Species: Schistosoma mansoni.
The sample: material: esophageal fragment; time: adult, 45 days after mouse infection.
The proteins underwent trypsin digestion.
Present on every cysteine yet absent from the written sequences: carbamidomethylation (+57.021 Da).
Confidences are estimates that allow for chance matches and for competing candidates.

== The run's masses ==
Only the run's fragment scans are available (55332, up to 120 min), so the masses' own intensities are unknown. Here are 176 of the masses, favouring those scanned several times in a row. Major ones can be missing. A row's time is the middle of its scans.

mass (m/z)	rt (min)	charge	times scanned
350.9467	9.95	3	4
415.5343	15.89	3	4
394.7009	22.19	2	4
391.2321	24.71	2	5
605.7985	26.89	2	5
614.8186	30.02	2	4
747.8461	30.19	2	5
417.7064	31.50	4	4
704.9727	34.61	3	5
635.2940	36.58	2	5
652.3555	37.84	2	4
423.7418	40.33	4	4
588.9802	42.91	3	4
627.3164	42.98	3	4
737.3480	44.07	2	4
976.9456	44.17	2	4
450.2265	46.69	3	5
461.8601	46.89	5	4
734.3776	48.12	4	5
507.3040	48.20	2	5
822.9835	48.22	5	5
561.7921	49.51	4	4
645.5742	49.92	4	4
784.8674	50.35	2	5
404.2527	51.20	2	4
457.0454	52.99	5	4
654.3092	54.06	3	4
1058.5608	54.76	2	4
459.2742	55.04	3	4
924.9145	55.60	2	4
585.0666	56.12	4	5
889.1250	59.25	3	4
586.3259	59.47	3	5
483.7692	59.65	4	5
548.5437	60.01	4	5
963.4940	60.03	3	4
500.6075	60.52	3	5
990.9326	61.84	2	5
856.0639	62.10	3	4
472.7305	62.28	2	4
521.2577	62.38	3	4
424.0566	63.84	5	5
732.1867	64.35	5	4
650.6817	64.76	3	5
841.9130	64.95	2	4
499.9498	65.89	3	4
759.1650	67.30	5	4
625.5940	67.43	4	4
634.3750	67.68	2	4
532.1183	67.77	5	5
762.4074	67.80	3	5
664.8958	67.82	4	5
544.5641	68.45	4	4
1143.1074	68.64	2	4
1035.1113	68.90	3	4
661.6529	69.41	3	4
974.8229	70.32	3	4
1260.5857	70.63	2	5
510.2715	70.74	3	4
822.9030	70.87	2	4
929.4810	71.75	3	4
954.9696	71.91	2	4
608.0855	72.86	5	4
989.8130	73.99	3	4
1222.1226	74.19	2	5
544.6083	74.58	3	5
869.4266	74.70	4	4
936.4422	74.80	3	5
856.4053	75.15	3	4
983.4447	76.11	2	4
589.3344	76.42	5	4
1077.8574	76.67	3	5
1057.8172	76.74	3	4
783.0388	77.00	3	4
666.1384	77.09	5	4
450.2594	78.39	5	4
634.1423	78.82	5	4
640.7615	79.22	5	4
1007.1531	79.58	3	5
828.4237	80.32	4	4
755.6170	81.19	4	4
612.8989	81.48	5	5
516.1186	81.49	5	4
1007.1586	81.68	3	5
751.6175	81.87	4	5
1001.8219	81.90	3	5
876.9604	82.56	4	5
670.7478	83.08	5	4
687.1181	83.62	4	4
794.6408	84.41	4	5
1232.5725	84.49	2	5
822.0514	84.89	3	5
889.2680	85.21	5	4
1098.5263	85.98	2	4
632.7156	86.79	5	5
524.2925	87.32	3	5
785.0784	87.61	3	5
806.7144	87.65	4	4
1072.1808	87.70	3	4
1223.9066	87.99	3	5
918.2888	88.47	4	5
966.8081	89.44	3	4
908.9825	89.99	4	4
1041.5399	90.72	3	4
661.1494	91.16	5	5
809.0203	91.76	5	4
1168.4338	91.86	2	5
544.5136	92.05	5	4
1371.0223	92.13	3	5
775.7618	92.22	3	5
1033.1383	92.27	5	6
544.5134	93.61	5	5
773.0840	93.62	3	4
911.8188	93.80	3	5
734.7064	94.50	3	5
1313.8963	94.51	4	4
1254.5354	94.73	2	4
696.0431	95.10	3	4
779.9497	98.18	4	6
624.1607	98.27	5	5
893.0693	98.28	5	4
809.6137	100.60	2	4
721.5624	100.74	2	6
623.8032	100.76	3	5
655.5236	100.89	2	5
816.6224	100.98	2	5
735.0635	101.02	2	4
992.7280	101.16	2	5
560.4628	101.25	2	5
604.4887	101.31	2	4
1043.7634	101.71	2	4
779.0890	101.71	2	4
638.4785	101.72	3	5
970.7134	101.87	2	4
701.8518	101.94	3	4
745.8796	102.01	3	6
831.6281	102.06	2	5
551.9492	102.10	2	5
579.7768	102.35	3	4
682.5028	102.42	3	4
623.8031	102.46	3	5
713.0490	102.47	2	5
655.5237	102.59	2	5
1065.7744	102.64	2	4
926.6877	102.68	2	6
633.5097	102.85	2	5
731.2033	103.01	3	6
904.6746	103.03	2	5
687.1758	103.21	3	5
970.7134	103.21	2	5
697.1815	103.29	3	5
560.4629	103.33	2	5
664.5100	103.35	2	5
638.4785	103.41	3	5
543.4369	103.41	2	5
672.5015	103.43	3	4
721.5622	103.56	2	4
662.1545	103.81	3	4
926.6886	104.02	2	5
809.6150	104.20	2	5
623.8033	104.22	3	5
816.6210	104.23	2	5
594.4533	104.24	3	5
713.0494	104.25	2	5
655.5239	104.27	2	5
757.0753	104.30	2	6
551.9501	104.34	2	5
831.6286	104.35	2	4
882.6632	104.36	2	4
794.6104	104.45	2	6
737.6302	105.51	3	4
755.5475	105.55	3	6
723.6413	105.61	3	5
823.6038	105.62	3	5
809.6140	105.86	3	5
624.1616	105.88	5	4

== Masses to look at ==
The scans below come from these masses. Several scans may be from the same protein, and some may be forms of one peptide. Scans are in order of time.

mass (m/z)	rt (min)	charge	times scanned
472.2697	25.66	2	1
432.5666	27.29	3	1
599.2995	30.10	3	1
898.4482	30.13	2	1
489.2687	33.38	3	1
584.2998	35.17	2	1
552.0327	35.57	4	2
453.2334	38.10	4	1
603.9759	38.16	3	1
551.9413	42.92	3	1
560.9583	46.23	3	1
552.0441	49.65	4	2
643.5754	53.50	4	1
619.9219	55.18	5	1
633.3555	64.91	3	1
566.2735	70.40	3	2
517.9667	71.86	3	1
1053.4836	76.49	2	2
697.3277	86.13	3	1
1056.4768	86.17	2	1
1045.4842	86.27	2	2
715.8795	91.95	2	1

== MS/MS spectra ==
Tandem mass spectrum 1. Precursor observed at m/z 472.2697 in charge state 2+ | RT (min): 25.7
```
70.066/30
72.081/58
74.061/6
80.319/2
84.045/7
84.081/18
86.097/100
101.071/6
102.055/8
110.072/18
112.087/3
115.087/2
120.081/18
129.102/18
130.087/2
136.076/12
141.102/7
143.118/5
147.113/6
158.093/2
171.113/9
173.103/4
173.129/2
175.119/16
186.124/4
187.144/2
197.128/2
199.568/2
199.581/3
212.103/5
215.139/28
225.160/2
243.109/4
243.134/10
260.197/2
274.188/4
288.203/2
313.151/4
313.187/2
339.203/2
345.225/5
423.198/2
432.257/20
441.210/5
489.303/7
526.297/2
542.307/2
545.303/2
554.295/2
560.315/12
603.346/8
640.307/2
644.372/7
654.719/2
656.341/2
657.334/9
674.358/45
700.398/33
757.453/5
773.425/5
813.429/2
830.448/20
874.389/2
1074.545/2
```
Interpretation: LGVNQSAVR
Match probability: 99%
From: Small ubiquitin-related modifier (Q2VU48)
Peak labels:
- 72.081: Imm-V
- 84.045: Imm-Q-NH3
- 86.097: Imm-L/I
- 101.071: Imm-Q
- 112.087: Imm-R-NH3
- 143.118: a2
- 158.093: y1-NH3
- 171.113: b2
- 175.119: y1
- 243.109: int NQ
- 274.188: y2
- 345.225: y3
- 432.257: y4
- 542.307: y5-H2O
- 560.315: y5
- 656.341: y6-H2O
- 657.334: y6-NH3
- 674.358: y6
- 773.425: y7
- 813.429: y8-NH3
- 830.448: y8

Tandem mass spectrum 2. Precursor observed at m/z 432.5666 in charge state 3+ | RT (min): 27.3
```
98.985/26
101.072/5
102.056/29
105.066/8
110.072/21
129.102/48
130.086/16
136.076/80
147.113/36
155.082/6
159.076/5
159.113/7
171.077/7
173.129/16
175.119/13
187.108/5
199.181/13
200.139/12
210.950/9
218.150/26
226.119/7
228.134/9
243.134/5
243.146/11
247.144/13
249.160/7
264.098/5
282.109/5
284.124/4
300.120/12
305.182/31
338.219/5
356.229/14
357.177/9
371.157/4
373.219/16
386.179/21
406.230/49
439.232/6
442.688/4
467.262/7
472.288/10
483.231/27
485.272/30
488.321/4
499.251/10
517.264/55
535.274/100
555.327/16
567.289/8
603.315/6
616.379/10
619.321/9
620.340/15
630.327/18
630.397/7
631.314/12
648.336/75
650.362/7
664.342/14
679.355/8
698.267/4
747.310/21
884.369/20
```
Interpretation: KNIEYIETSAK
Match probability: 99%
From: Uncharacterized protein (A0A5K4F3V1)
Peak labels:
- 102.056: Imm-E
- 129.102: y1-H2O
- 130.086: y1-NH3
- 136.076: Imm-Y
- 147.113: y1
- 159.076: int SA
- 200.139: y2-H2O
- 218.150: y2
- 226.119: b2-NH3
- 228.134: int NI
- 243.134: int IE
- 243.146: b2
- 305.182: y3
- 338.219: b3-H2O
- 356.229: b3
- 357.177: int NIE
- 406.230: y4
- 467.262: b4-H2O
- 485.272: b4
- 517.264: y5-H2O
- 535.274: y5
- 620.340: a5
- 630.327: b5-H2O
- 631.314: b5-NH3
- 648.336: b5

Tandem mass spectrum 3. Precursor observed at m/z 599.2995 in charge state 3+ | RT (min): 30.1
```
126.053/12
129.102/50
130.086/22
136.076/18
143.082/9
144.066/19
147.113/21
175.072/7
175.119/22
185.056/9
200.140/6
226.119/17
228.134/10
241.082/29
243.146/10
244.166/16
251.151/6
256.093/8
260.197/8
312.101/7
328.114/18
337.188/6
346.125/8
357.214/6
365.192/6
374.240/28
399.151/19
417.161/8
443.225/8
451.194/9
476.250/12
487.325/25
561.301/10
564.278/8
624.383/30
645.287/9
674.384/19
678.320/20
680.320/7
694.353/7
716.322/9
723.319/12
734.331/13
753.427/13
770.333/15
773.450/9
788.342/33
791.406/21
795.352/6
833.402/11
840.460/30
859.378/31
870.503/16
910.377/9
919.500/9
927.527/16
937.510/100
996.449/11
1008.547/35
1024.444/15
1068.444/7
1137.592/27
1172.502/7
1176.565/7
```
Interpretation: (ac)-TDSANKEAPSEHINIK
Match probability: 99%
From: Small ubiquitin-related modifier (Q2VU48)
Peak labels:
- 129.102: y1-H2O
- 130.086: y1-NH3
- 144.066: b1
- 147.113: y1
- 200.140: int IN-CO
- 228.134: int IN
- 241.082: b2-H2O
- 243.146: int NK
- 244.166: y4^2
- 251.151: int HI
- 260.197: y2
- 328.114: b3-H2O
- 346.125: b3
- 357.214: y3-NH3
- 365.192: int HIN
- 374.240: y3
- 399.151: b4-H2O
- 417.161: b4
- 443.225: int ANKE
- 451.194: int PSEH
- 487.325: y4
- 564.278: int PSEHI
- 624.383: y5
- 678.320: int PSEHIN
- 753.427: y6
- 770.333: b7-H2O
- 788.342: b7
- 840.460: y7
- 859.378: b8
- 919.500: y8-H2O
- 937.510: y8
- 1008.547: y9
- 1137.592: y10
- 1172.502: b11
Probable co-eluting peptide: AAEGPVLNNVSK (2+, m/z 599.83): b2 143.082, y5 561.301, y6 674.384, y7 773.450, y8 870.503, y9 927.527

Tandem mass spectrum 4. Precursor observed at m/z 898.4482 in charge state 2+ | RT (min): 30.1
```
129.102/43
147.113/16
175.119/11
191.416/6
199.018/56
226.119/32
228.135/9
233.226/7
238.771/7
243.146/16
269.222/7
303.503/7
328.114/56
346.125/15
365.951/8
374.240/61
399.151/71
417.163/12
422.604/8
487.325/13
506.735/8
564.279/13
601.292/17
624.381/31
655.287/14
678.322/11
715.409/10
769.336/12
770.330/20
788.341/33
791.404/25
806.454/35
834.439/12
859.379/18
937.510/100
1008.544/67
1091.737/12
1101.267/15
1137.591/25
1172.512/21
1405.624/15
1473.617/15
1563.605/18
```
Same neutral mass as scan 3, at another charge and at about the same time. The peaks in common include that scan's b11, y1, y3, y4, y5, y8, y9 and y10.
Interpretation: (ac)-TDSANKEAPSEHINIK
Match probability: 99%
From: Small ubiquitin-related modifier (Q2VU48)
Peak labels:
- 129.102: y1-H2O
- 147.113: y1
- 228.135: int IN
- 243.146: int NK
- 328.114: b3-H2O
- 346.125: b3
- 374.240: y3
- 399.151: b4-H2O
- 417.163: b4
- 487.325: y4
- 564.279: int PSEHI
- 624.381: y5
- 655.287: b12^2
- 678.322: int PSEHIN
- 770.330: b7-H2O
- 788.341: b7
- 859.379: b8
- 937.510: y8
- 1008.544: y9
- 1137.591: y10
- 1172.512: b11
- 1405.624: b13-NH3

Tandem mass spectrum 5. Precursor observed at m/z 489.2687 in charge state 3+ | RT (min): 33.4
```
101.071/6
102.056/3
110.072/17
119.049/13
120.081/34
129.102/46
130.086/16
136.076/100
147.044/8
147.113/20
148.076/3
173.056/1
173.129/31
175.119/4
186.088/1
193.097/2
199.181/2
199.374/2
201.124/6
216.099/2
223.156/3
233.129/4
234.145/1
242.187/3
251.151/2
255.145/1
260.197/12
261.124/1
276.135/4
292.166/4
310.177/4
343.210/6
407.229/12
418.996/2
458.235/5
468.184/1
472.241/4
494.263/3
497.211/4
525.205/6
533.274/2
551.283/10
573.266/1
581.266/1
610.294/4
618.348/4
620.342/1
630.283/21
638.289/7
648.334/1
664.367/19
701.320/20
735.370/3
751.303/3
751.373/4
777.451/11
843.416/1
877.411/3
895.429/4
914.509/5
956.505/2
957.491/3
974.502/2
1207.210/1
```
Interpretation: SLYKQDLKDDLK
Match probability: 99%
From: Annexin B22 (Smp_074150, C4QH88)
Peak labels:
- 101.071: Imm-Q
- 129.102: y1-H2O
- 130.086: y1-NH3
- 136.076: Imm-Y
- 147.113: y1
- 173.129: a2
- 201.124: b2
- 242.187: y2-H2O
- 260.197: y2
- 472.241: y4-H2O
- 618.348: y5
- 620.342: b5
- 735.370: b6
- 956.505: y8-H2O
- 957.491: y8-NH3
Probable co-eluting peptide: YGDSQHIIGSPYK (3+, m/z 488.91): y2 310.177, y3 407.229, y4 494.263, y5 551.283, y6 664.367, y7 777.451, y8 914.509

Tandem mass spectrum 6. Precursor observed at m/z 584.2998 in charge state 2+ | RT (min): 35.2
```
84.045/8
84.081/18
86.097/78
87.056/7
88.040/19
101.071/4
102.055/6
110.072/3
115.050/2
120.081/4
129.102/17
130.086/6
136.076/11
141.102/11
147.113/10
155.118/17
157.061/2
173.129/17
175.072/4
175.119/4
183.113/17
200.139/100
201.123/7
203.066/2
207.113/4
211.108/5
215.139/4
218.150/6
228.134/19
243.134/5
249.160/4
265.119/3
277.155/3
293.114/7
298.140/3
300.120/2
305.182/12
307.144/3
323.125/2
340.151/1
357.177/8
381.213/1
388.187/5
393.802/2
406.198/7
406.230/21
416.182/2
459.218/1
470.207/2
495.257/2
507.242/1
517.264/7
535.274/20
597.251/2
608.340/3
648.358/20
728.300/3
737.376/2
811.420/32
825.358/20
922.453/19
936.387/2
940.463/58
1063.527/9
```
Relative to scan 2, the neutral mass is about 128.09 Da lighter. Recurring here: scan 2's y1, y2, y3, y4 and y5. Moved by the same mass: that scan's b3 to 228.134 (b2 here), b4 to 357.177 (b3 here).
Interpretation: NIEYIETSAK
Match probability: 99%
From: Uncharacterized protein (A0A5K4F3V1)
Peak labels:
- 84.045: Imm-E-H2O
- 84.081: Imm-K-NH3
- 86.097: Imm-L/I
- 87.056: a1
- 102.055: Imm-E
- 129.102: y1-H2O
- 130.086: y1-NH3
- 136.076: Imm-Y
- 147.113: y1
- 200.139: a2
- 201.123: y2-NH3
- 211.108: b2-NH3
- 215.139: int IE-CO
- 218.150: y2
- 228.134: b2
- 243.134: int IE
- 249.160: int YI-CO
- 265.119: int EY-CO
- 277.155: int YI
- 293.114: int EY
- 305.182: y3
- 340.151: b3-NH3
- 357.177: b3
- 388.187: int IEY-H2O
- 406.198: int IEY
- 406.230: y4
- 507.242: int YIET
- 517.264: y5-H2O
- 535.274: y5
- 648.358: y6
- 811.420: y7
- 922.453: y8-H2O
- 940.463: y8

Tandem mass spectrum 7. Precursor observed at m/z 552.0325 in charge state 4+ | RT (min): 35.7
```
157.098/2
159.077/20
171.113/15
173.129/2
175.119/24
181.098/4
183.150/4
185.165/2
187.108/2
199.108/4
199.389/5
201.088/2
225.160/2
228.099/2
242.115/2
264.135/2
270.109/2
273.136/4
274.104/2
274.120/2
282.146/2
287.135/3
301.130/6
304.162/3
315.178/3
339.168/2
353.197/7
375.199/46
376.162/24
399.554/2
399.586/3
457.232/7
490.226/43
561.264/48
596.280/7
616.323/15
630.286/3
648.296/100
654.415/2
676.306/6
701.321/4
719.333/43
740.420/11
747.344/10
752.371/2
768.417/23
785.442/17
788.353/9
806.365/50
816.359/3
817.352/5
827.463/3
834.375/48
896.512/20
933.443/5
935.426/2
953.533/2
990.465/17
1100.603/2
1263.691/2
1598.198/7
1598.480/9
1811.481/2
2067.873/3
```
Interpretation: HYRPTIKPTTGFSASADAER
Match probability: 99%
From: Annexin B22 (Smp_074150, C4QH88)
Peak labels:
- 159.077: int TG
- 171.113: int PT-CO
- 175.119: y1
- 181.098: int PT-H2O
- 199.108: int PT
- 201.088: int AE
- 273.136: a2
- 274.104: int SAD
- 287.135: y2-NH3
- 301.130: b2
- 304.162: y2
- 375.199: y3
- 457.232: b3
- 490.226: y4
- 561.264: y5
- 630.286: y6-H2O
- 648.296: y6
- 701.321: y7-H2O
- 719.333: y7
- 740.420: a6
- 768.417: b6
- 788.353: y8-H2O
- 806.365: y8
- 896.512: b7
- 935.426: y9-H2O

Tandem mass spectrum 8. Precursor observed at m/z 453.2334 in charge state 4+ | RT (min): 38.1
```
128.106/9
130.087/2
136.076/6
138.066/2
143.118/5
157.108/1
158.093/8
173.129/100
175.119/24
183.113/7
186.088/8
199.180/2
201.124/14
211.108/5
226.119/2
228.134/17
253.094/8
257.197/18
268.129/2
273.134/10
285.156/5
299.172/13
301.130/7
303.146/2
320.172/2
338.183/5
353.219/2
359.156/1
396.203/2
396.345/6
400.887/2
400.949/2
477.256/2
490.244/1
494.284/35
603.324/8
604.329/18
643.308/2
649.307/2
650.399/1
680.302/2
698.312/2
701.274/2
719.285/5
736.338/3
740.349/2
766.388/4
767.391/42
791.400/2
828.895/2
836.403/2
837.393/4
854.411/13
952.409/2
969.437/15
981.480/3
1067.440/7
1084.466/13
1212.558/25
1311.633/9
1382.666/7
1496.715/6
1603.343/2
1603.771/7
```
Interpretation: SLLNAVKDDTSGDYRR
Match probability: 99%
From: Annexin B22 (Smp_074150, C4QH88)
Peak labels:
- 136.076: Imm-Y
- 157.108: y1-H2O
- 158.093: y1-NH3
- 173.129: a2
- 175.119: y1
- 183.113: b2-H2O
- 186.088: int NA
- 201.124: b2
- 228.134: int LN
- 285.156: int NAV
- 299.172: int LNA
- 320.172: int YR
- 359.156: int KDD
- 477.256: y3-NH3
- 494.284: y3
- 649.307: y5-NH3
- 736.338: y6-NH3
- 740.349: b14^2
- 836.403: y7-H2O
- 837.393: y7-NH3
- 854.411: y7
- 952.409: y8-NH3
- 969.437: y8
- 1067.440: y9-NH3
- 1084.466: y9
- 1212.558: y10
- 1311.633: y11
- 1382.666: y12
- 1496.715: y13

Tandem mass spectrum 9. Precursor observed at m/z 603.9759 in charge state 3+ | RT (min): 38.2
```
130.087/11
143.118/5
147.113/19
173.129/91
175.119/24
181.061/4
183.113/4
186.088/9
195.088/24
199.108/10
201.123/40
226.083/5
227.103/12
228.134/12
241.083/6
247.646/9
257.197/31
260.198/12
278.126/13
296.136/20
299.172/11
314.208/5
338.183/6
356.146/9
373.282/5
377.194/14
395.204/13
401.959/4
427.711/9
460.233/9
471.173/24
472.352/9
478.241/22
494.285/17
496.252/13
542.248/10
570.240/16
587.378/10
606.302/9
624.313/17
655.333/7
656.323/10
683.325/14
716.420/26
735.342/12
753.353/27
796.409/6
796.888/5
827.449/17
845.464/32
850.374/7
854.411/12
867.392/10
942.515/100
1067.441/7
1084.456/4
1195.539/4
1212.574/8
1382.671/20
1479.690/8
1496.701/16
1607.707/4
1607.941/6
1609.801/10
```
Same neutral mass as scan 8, in a different charge state and at about the same time. Shared peaks include that scan's b2, y1, y3, y7, y9, y10, y12 and y13.
Interpretation: SLLNAVKDDTSGDYRR
Match probability: 99%
From: Annexin B22 (Smp_074150, C4QH88)
Peak labels:
- 173.129: a2
- 175.119: y1
- 183.113: b2-H2O
- 201.123: b2
- 247.646: y3^2
- 299.172: int LNA
- 314.208: b3
- 427.711: y7^2
- 494.285: y3
- 656.323: y11^2
- 683.325: y12-NH3^2
- 735.342: y6-H2O
- 753.353: y6
- 796.409: y14-H2O^2
- 796.888: y14-NH3^2
- 854.411: y7
- 1067.441: y9-NH3
- 1084.456: y9
- 1195.539: y10-NH3
- 1212.574: y10
- 1382.671: y12
- 1479.690: b14
- 1496.701: y13
- 1609.801: y14
Probable co-eluting peptide: GHTVTQENPEEDVLLK (3+, m/z 603.64): y1 147.113, b2 195.088, y2 260.198, b3 296.136, y3 373.282, b4 395.204, y4 472.352, b5 496.252, y5 587.378, b6 624.313, y6 716.420, y7 845.464, b8 867.392, y8 942.515

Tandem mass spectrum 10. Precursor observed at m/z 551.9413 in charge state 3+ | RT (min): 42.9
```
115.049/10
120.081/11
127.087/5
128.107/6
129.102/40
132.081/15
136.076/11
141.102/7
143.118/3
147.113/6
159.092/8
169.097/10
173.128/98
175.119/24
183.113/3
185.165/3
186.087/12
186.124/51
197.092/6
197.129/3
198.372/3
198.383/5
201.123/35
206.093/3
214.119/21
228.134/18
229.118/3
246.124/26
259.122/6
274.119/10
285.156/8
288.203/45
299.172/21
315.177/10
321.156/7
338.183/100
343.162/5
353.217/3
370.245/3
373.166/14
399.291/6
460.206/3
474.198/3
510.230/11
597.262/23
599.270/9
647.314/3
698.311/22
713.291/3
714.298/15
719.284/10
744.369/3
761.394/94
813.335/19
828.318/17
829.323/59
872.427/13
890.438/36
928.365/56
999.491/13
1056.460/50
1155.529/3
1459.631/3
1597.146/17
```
Relative to scan 8, this peptide measures about 156.10 Da lighter. Recurring here: scan 8's b2 and y1. Shifted by that mass: that scan's y3 to 338.183 (y2 here), y7 to 698.311 (y6 here), y8 to 813.335 (y7 here), y9 to 928.365 (y8 here), y10 to 1056.460 (y9 here).
Interpretation: SLLNAVKDDTSGDYR
Match probability: 99%
From: Annexin B22 (Smp_074150, C4QH88)
Peak labels:
- 136.076: Imm-Y
- 173.128: a2
- 175.119: y1
- 183.113: b2-H2O
- 201.123: b2
- 285.156: int NAV
- 299.172: int LNA
- 321.156: y2-NH3
- 338.183: y2
- 460.206: int KDDT
- 510.230: y4
- 597.262: y5
- 698.311: y6
- 813.335: y7
- 928.365: y8
- 1056.460: y9
- 1155.529: y10

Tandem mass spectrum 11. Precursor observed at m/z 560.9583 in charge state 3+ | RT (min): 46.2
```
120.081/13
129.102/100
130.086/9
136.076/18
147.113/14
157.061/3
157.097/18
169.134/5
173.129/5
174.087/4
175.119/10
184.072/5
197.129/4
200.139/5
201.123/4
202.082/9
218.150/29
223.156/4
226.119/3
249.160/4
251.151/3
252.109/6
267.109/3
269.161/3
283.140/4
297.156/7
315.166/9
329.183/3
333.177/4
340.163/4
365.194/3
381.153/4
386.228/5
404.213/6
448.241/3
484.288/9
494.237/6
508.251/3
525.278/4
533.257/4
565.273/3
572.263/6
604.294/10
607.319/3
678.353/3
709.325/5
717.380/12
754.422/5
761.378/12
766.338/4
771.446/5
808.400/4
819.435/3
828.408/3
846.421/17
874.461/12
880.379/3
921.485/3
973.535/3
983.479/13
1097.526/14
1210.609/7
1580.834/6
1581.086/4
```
Interpretation: GVNSIINHELAEADAK
Match probability: 99%
From: Annexin B22 (Smp_074150, C4QH88)
Peak labels:
- 129.102: a2
- 130.086: y1-NH3
- 147.113: y1
- 157.097: b2
- 174.087: int NS-CO
- 184.072: int NS-H2O
- 200.139: y2-H2O
- 201.123: y2-NH3
- 202.082: int NS
- 218.150: y2
- 252.109: int NH
- 267.109: int HE
- 315.166: y3-H2O
- 333.177: y3
- 340.163: b4-H2O
- 365.194: int INH
- 381.153: int NHE
- 404.213: y4
- 494.237: int INHE
- 533.257: y5
- 604.294: y6
- 717.380: y7
- 828.408: y8-H2O
- 846.421: y8
- 983.479: y9
- 1097.526: y10
- 1210.609: y11

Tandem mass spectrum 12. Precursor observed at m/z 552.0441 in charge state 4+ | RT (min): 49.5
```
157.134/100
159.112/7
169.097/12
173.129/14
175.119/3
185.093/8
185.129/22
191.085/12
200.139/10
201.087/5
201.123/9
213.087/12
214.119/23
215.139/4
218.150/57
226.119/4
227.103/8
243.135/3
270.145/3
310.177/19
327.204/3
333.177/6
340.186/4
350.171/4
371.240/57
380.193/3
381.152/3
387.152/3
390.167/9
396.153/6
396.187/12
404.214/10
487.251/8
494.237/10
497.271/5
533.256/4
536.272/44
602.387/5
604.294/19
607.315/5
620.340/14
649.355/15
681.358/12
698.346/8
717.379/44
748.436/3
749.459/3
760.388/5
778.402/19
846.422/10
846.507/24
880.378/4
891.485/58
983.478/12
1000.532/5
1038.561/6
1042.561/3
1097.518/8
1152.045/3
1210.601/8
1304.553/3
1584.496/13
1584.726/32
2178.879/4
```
Compared with scan 11, this peptide measures about 524.29 Da heavier. Recurring here: scan 11's y4, y5, y6, y7, y8, y9, y10 and y11.
Interpretation: AIPDKGVNSIINHELAEADAK
Match probability: 99%
From: Annexin B22 (Smp_074150, C4QH88)
Peak labels:
- 157.134: a2
- 185.129: b2
- 200.139: y2-H2O
- 201.123: y2-NH3
- 218.150: y2
- 333.177: y3
- 380.193: int HEL
- 381.152: int NHE
- 387.152: int AEAD
- 404.214: y4
- 494.237: int INHE
- 497.271: int PDKGV
- 533.256: y5
- 604.294: y6
- 717.379: y7
- 778.402: b8-NH3
- 846.422: y8
- 983.478: y9
- 1097.518: y10
- 1210.601: y11

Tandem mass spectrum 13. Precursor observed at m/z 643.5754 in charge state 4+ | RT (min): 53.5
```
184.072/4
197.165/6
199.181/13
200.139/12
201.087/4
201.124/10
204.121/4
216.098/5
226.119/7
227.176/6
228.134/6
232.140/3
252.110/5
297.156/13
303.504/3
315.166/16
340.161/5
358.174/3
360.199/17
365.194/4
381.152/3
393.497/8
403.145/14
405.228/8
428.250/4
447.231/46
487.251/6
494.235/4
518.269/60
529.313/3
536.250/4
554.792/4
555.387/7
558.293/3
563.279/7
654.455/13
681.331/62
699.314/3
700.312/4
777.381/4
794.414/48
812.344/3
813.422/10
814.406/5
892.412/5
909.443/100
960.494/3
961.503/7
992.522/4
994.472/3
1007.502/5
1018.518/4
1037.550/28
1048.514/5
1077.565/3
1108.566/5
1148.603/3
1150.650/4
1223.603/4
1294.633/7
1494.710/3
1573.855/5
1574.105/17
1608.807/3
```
Compared with scan 11, this peptide measures about 890.42 Da heavier. Moved by the same mass: that scan's y1 to 1037.550 (y10 here), y2 to 1108.566 (y11 here), y3 to 1223.603 (y12 here), y4 to 1294.633 (y13 here), y6 to 1494.710 (y15 here).
Interpretation: GVNSIINHELAEADAKDLYASGAGR
Match probability: 99%
From: Annexin B22 (Smp_074150, C4QH88)
Peak labels:
- 199.181: int II-CO
- 200.139: int AK
- 201.087: int AE
- 201.124: int SI
- 216.098: int ASG
- 227.176: int II
- 228.134: int IN
- 232.140: y2
- 252.110: int NH
- 297.156: int NSI-H2O
- 315.166: int NSI
- 340.161: b4-H2O
- 358.174: b4
- 360.199: y4
- 365.194: int INH
- 381.152: int NHE
- 428.250: int NSII
- 447.231: y5
- 494.235: int INHE
- 518.269: y6
- 554.792: y11^2
- 681.331: y7
- 777.381: y8-NH3
- 794.414: y8
- 892.412: y9-NH3
- 909.443: y9
- 994.472: y19^2
- 1018.518: b19-H2O^2
- 1037.550: y10
- 1077.565: b10
- 1108.566: y11
- 1148.603: b11
- 1223.603: y12
- 1294.633: y13
- 1494.710: y15

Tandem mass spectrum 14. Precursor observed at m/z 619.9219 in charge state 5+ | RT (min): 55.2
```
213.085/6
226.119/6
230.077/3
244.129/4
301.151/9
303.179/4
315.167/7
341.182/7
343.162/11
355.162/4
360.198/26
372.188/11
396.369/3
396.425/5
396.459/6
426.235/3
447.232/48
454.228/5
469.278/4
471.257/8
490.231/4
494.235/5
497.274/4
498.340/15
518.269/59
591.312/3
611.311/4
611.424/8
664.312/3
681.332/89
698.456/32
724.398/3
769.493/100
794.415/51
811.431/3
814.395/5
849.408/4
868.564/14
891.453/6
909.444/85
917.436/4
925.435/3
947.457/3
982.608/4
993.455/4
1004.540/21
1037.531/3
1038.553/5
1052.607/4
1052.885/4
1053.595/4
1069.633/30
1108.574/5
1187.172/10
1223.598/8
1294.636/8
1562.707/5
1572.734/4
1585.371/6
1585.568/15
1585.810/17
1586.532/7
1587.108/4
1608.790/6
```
Relative to scan 13, this peptide measures about 524.30 Da heavier. The peaks in common include that scan's y6, y7, y8, y9, y10, y11, y12 and y13.
Interpretation: AIPDKGVNSIINHELAEADAKDLYASGAGR
Match probability: 90%
From: Annexin B22 (Smp_074150, C4QH88)
Peak labels:
- 244.129: int DK
- 301.151: int DKG
- 303.179: y3
- 315.167: int NSI
- 341.182: int PDK
- 360.198: y4
- 447.232: y5
- 494.235: int INHE
- 497.274: int PDKGV
- 518.269: y6
- 611.311: int PDKGVN
- 664.312: y7-NH3
- 681.332: y7
- 794.415: y8
- 909.444: y9
- 1037.531: y10
- 1108.574: y11
- 1223.598: y12
- 1294.636: y13

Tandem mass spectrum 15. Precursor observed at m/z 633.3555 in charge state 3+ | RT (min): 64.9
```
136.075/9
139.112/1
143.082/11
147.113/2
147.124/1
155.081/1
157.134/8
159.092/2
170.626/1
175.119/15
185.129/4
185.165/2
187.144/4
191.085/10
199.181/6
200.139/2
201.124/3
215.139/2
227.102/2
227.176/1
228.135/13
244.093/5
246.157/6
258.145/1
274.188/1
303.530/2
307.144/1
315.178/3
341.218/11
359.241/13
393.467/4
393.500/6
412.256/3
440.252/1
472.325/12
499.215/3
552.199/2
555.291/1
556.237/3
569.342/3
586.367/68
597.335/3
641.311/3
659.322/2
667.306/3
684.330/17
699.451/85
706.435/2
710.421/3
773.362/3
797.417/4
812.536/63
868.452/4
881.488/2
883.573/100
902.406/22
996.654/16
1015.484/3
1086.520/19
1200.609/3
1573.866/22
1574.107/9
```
Interpretation: SMKGPGTNELAIINILAR
Match probability: 99%
From: Annexin B22 (Smp_074150, C4QH88)
Peak labels:
- 155.081: int GP
- 157.134: int LA-CO
- 175.119: y1
- 185.129: int LA
- 191.085: a2
- 199.181: int II-CO
- 200.139: int IN-CO
- 227.176: int II
- 228.135: int IN
- 244.093: int NE
- 246.157: y2
- 341.218: int IIN
- 359.241: y3
- 412.256: int AIIN
- 472.325: y4
- 499.215: int PGTNE
- 569.342: y5-NH3
- 586.367: y5
- 641.311: b7-H2O
- 659.322: b7
- 699.451: y6
- 773.362: b8
- 812.536: y7
- 883.573: y8
- 902.406: b9
- 996.654: y9
- 1015.484: b10
- 1086.520: b11

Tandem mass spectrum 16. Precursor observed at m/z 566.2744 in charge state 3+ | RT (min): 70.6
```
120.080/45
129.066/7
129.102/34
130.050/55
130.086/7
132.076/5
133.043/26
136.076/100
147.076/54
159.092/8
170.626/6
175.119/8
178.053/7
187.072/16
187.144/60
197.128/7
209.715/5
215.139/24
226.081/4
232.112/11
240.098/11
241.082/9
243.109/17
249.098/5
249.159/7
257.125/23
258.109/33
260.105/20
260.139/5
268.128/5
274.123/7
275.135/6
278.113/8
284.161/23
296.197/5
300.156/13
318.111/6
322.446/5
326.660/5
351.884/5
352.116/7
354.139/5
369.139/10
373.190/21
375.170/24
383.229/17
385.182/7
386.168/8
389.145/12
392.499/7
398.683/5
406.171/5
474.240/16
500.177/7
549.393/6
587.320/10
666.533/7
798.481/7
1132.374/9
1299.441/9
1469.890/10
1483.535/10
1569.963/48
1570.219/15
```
Interpretation: TLCVLMGEIYNQQQ
Match probability: 90%
From: Annexin B22 (Smp_074150, C4QH88)
Peak labels:
- 129.066: y1-H2O
- 130.050: y1-NH3
- 133.043: Imm-C(cam)
- 136.076: Imm-Y
- 147.076: y1
- 187.072: int GE
- 187.144: a2
- 197.128: b2-H2O
- 215.139: b2
- 232.112: int CV-CO
- 243.109: int NQ
- 257.125: y2-H2O
- 258.109: y2-NH3
- 260.105: int CV
- 274.123: int LC
- 275.135: y2
- 278.113: int YN
- 300.156: int GEI
- 318.111: int MGE
- 373.190: int LCV
- 375.170: b3
- 385.182: y3-H2O
- 386.168: y3-NH3
- 406.171: int YNQ
- 474.240: b4
- 587.320: b5

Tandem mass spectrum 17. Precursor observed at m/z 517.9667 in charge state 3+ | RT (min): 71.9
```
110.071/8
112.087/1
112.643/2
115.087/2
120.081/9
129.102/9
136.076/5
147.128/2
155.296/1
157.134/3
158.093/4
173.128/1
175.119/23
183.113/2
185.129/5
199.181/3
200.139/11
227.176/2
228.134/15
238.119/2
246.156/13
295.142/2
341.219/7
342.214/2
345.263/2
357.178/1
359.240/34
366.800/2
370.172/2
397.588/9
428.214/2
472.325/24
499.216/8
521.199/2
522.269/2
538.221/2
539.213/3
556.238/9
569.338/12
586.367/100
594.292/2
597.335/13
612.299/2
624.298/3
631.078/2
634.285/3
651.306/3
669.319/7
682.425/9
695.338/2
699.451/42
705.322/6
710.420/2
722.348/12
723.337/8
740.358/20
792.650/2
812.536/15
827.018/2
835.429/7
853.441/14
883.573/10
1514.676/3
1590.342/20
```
Relative to scan 15, this peptide measures about 346.17 Da lighter. Shared peaks include that scan's y1, y2, y3, y4, y5, y6, y7 and y8. Moved by the same mass: that scan's b9 to 556.238 (b6 here), b10 to 669.319 (b7 here), b11 to 740.358 (b8 here).
Interpretation: GPGTNELAIINILAR
Match probability: 99%
From: Annexin B22 (Smp_074150, C4QH88)
Peak labels:
- 112.087: Imm-R-NH3
- 157.134: int LA-CO
- 158.093: y1-NH3
- 175.119: y1
- 185.129: int LA
- 199.181: int II-CO
- 200.139: int IN-CO
- 227.176: int II
- 228.134: int IN
- 246.156: y2
- 295.142: b4-H2O
- 341.219: int IIN
- 342.214: y3-NH3
- 357.178: int NEL
- 359.240: y3
- 370.172: int PGTN
- 428.214: int NELA
- 472.325: y4
- 499.216: int PGTNE
- 538.221: b6-H2O
- 539.213: b6-NH3
- 556.238: b6
- 569.338: y5-NH3
- 586.367: y5
- 612.299: int PGTNEL
- 651.306: b7-H2O
- 669.319: b7
- 682.425: y6-NH3
- 699.451: y6
- 722.348: b8-H2O
- 723.337: b8-NH3
- 740.358: b8
- 812.536: y7
- 835.429: b9-H2O
- 853.441: b9
- 883.573: y8

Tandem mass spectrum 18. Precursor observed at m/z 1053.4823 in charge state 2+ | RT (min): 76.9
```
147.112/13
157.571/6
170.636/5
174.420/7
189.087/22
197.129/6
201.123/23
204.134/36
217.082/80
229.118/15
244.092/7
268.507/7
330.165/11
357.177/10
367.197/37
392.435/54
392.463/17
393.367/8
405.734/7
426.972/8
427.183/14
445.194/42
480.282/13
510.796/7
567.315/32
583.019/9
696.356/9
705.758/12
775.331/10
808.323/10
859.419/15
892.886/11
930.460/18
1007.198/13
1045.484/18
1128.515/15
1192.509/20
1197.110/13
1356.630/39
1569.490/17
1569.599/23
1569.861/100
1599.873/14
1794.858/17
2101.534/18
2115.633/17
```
Interpretation: SEIDLQDIM(ox)DAYESIYGK
Match probability: 99%
From: Annexin B22 (Smp_074150, C4QH88)
Peak labels:
- 147.112: y1
- 189.087: a2
- 201.123: int SI
- 204.134: y2
- 217.082: b2
- 229.118: int ID
- 244.092: int QD
- 330.165: b3
- 357.177: int DLQ
- 367.197: y3
- 427.183: b4-H2O
- 445.194: b4
- 480.282: y4
- 567.315: y5
- 696.356: y6
- 859.419: y7
- 930.460: y8
- 1045.484: y9
- 1128.515: y10-CH4SO
- 1192.509: y10
- 1356.630: y12-CH4SO

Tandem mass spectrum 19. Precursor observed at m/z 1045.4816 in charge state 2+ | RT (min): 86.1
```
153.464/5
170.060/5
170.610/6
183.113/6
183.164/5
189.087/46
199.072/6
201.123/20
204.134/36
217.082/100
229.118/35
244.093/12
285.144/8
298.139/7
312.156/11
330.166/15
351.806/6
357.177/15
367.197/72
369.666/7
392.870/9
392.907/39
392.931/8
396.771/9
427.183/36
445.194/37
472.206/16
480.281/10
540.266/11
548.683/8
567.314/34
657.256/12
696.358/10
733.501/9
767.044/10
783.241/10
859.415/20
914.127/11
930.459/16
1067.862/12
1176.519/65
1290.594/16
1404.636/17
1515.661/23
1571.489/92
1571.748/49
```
Against scan 18, this peptide measures about 16.00 Da lighter. Recurring here: scan 18's b4, y2, y3, y4, y5, y6, y7 and y8. Shifted by that mass: that scan's y10 to 1176.519.
Interpretation: SEIDLQDIMDAYESIYGK
Match probability: 99%
From: Annexin B22 (Smp_074150, C4QH88)
Peak labels:
- 183.113: int SI-H2O
- 189.087: a2
- 199.072: b2-H2O
- 201.123: int SI
- 204.134: y2
- 217.082: b2
- 229.118: int ID
- 244.093: int QD
- 312.156: b3-H2O
- 330.166: b3
- 357.177: int DLQ
- 367.197: y3
- 427.183: b4-H2O
- 445.194: b4
- 472.206: int DLQD
- 480.281: y4
- 540.266: b5-H2O
- 567.314: y5
- 696.358: y6
- 859.415: y7
- 930.459: y8
- 1176.519: y10
- 1404.636: y12
- 1515.661: y13-NH3

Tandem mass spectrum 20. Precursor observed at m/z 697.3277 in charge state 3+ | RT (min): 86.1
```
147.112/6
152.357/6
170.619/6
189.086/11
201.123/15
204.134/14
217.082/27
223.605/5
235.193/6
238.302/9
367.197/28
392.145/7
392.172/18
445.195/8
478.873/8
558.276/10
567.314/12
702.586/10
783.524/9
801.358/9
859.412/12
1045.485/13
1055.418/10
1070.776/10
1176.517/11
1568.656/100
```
Same neutral mass as scan 19, in a different charge state and at about the same time. Recurring here: that scan's b2, b4, y2, y3, y5, y7 and y10.
Interpretation: SEIDLQDIMDAYESIYGK
Match probability: 99%
From: Annexin B22 (Smp_074150, C4QH88)
Peak labels:
- 147.112: y1
- 189.086: a2
- 201.123: int SI
- 204.134: y2
- 217.082: b2
- 367.197: y3
- 445.195: b4
- 558.276: b5
- 567.314: y5
- 801.358: b7
- 859.412: y7
- 1045.485: b9
- 1176.517: y10

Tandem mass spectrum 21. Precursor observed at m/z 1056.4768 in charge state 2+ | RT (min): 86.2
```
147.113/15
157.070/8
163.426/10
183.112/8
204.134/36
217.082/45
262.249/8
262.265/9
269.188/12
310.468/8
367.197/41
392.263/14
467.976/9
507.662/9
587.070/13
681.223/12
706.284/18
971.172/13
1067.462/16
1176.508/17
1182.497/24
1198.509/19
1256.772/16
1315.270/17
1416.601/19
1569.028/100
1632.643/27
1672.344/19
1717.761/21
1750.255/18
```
Against scan 20, the neutral mass is about 21.98 Da heavier. Shared peaks include that scan's b2, y1, y2 and y3. Moved by the same mass: scan 20's y10 to 1198.509.
Interpretation: SEIDLQDIMDAYESIYGK, carrying a sodium ion in place of a proton (+21.982 Da) at an undetermined site
Match probability: 90%
From: Annexin B22 (Smp_074150, C4QH88)
Peak labels:
- 147.113: y1
- 204.134: y2
- 217.082: b2
- 367.197: y3
- 1067.462: y9
- 1182.497: b10
- 1198.509: y10
- 1416.601: b12

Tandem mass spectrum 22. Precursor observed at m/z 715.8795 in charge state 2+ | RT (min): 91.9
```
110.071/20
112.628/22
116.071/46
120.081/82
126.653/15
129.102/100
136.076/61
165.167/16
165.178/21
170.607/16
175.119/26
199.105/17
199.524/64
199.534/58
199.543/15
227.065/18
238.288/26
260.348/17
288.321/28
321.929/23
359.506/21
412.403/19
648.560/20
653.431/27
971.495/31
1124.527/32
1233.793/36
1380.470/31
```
Interpretation: none found

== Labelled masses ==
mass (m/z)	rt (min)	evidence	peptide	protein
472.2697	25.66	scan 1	LGVNQSAVR	Small ubiquitin-related modifier (Q2VU48)
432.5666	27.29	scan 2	KNIEYIETSAK	Uncharacterized protein (A0A5K4F3V1)
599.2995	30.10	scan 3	(ac)-TDSANKEAPSEHINIK	Small ubiquitin-related modifier (Q2VU48)
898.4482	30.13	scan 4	(ac)-TDSANKEAPSEHINIK	Small ubiquitin-related modifier (Q2VU48)
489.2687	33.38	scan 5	SLYKQDLKDDLK	Smp_074150
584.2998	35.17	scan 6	NIEYIETSAK	Uncharacterized protein (A0A5K4F3V1)
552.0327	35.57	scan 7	HYRPTIKPTTGFSASADAER	Smp_074150
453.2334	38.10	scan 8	SLLNAVKDDTSGDYRR	Smp_074150
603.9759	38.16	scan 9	SLLNAVKDDTSGDYRR	Smp_074150
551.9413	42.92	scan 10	SLLNAVKDDTSGDYR	Smp_074150
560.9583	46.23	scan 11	GVNSIINHELAEADAK	Smp_074150
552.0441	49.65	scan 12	AIPDKGVNSIINHELAEADAK	Smp_074150
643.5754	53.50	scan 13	GVNSIINHELAEADAKDLYASGAGR	Smp_074150
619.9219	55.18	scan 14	AIPDKGVNSIINHELAEADAKDLYASGAGR	Smp_074150
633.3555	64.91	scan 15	SMKGPGTNELAIINILAR	Smp_074150
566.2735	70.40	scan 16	TLCVLMGEIYNQQQ	Smp_074150
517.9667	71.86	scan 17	GPGTNELAIINILAR	Smp_074150
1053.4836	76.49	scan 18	SEIDLQDIM(ox)DAYESIYGK	Smp_074150
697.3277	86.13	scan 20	SEIDLQDIMDAYESIYGK	Smp_074150
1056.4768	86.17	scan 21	SEIDLQDIMDAYESIYGK plus a sodium ion in place of a proton (+21.982 Da), site not determined	Smp_074150
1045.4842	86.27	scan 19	SEIDLQDIMDAYESIYGK	Smp_074150
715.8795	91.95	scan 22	no label	-

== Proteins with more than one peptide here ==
- Scans 1, 3 and 4: 2 peptides of Small ubiquitin-related modifier (Q2VU48). These scans cover residues 2-17 and 47-55 of its 90 residues.
- Scans 2 and 6: 2 peptides of Uncharacterized protein (A0A5K4F3V1). These scans cover residues 142-152 of its 164 residues.
- Scans 5, 7, 8, 9, 10, 11, 12, 13, 14, 15, 16, 17, 18, 19, 20 and 21: 12 peptides of Annexin B22 (Smp_074150, C4QH88). These scans cover residues 23-42, 46-63, 78-89, 198-227 and 318-365 of its 365 residues.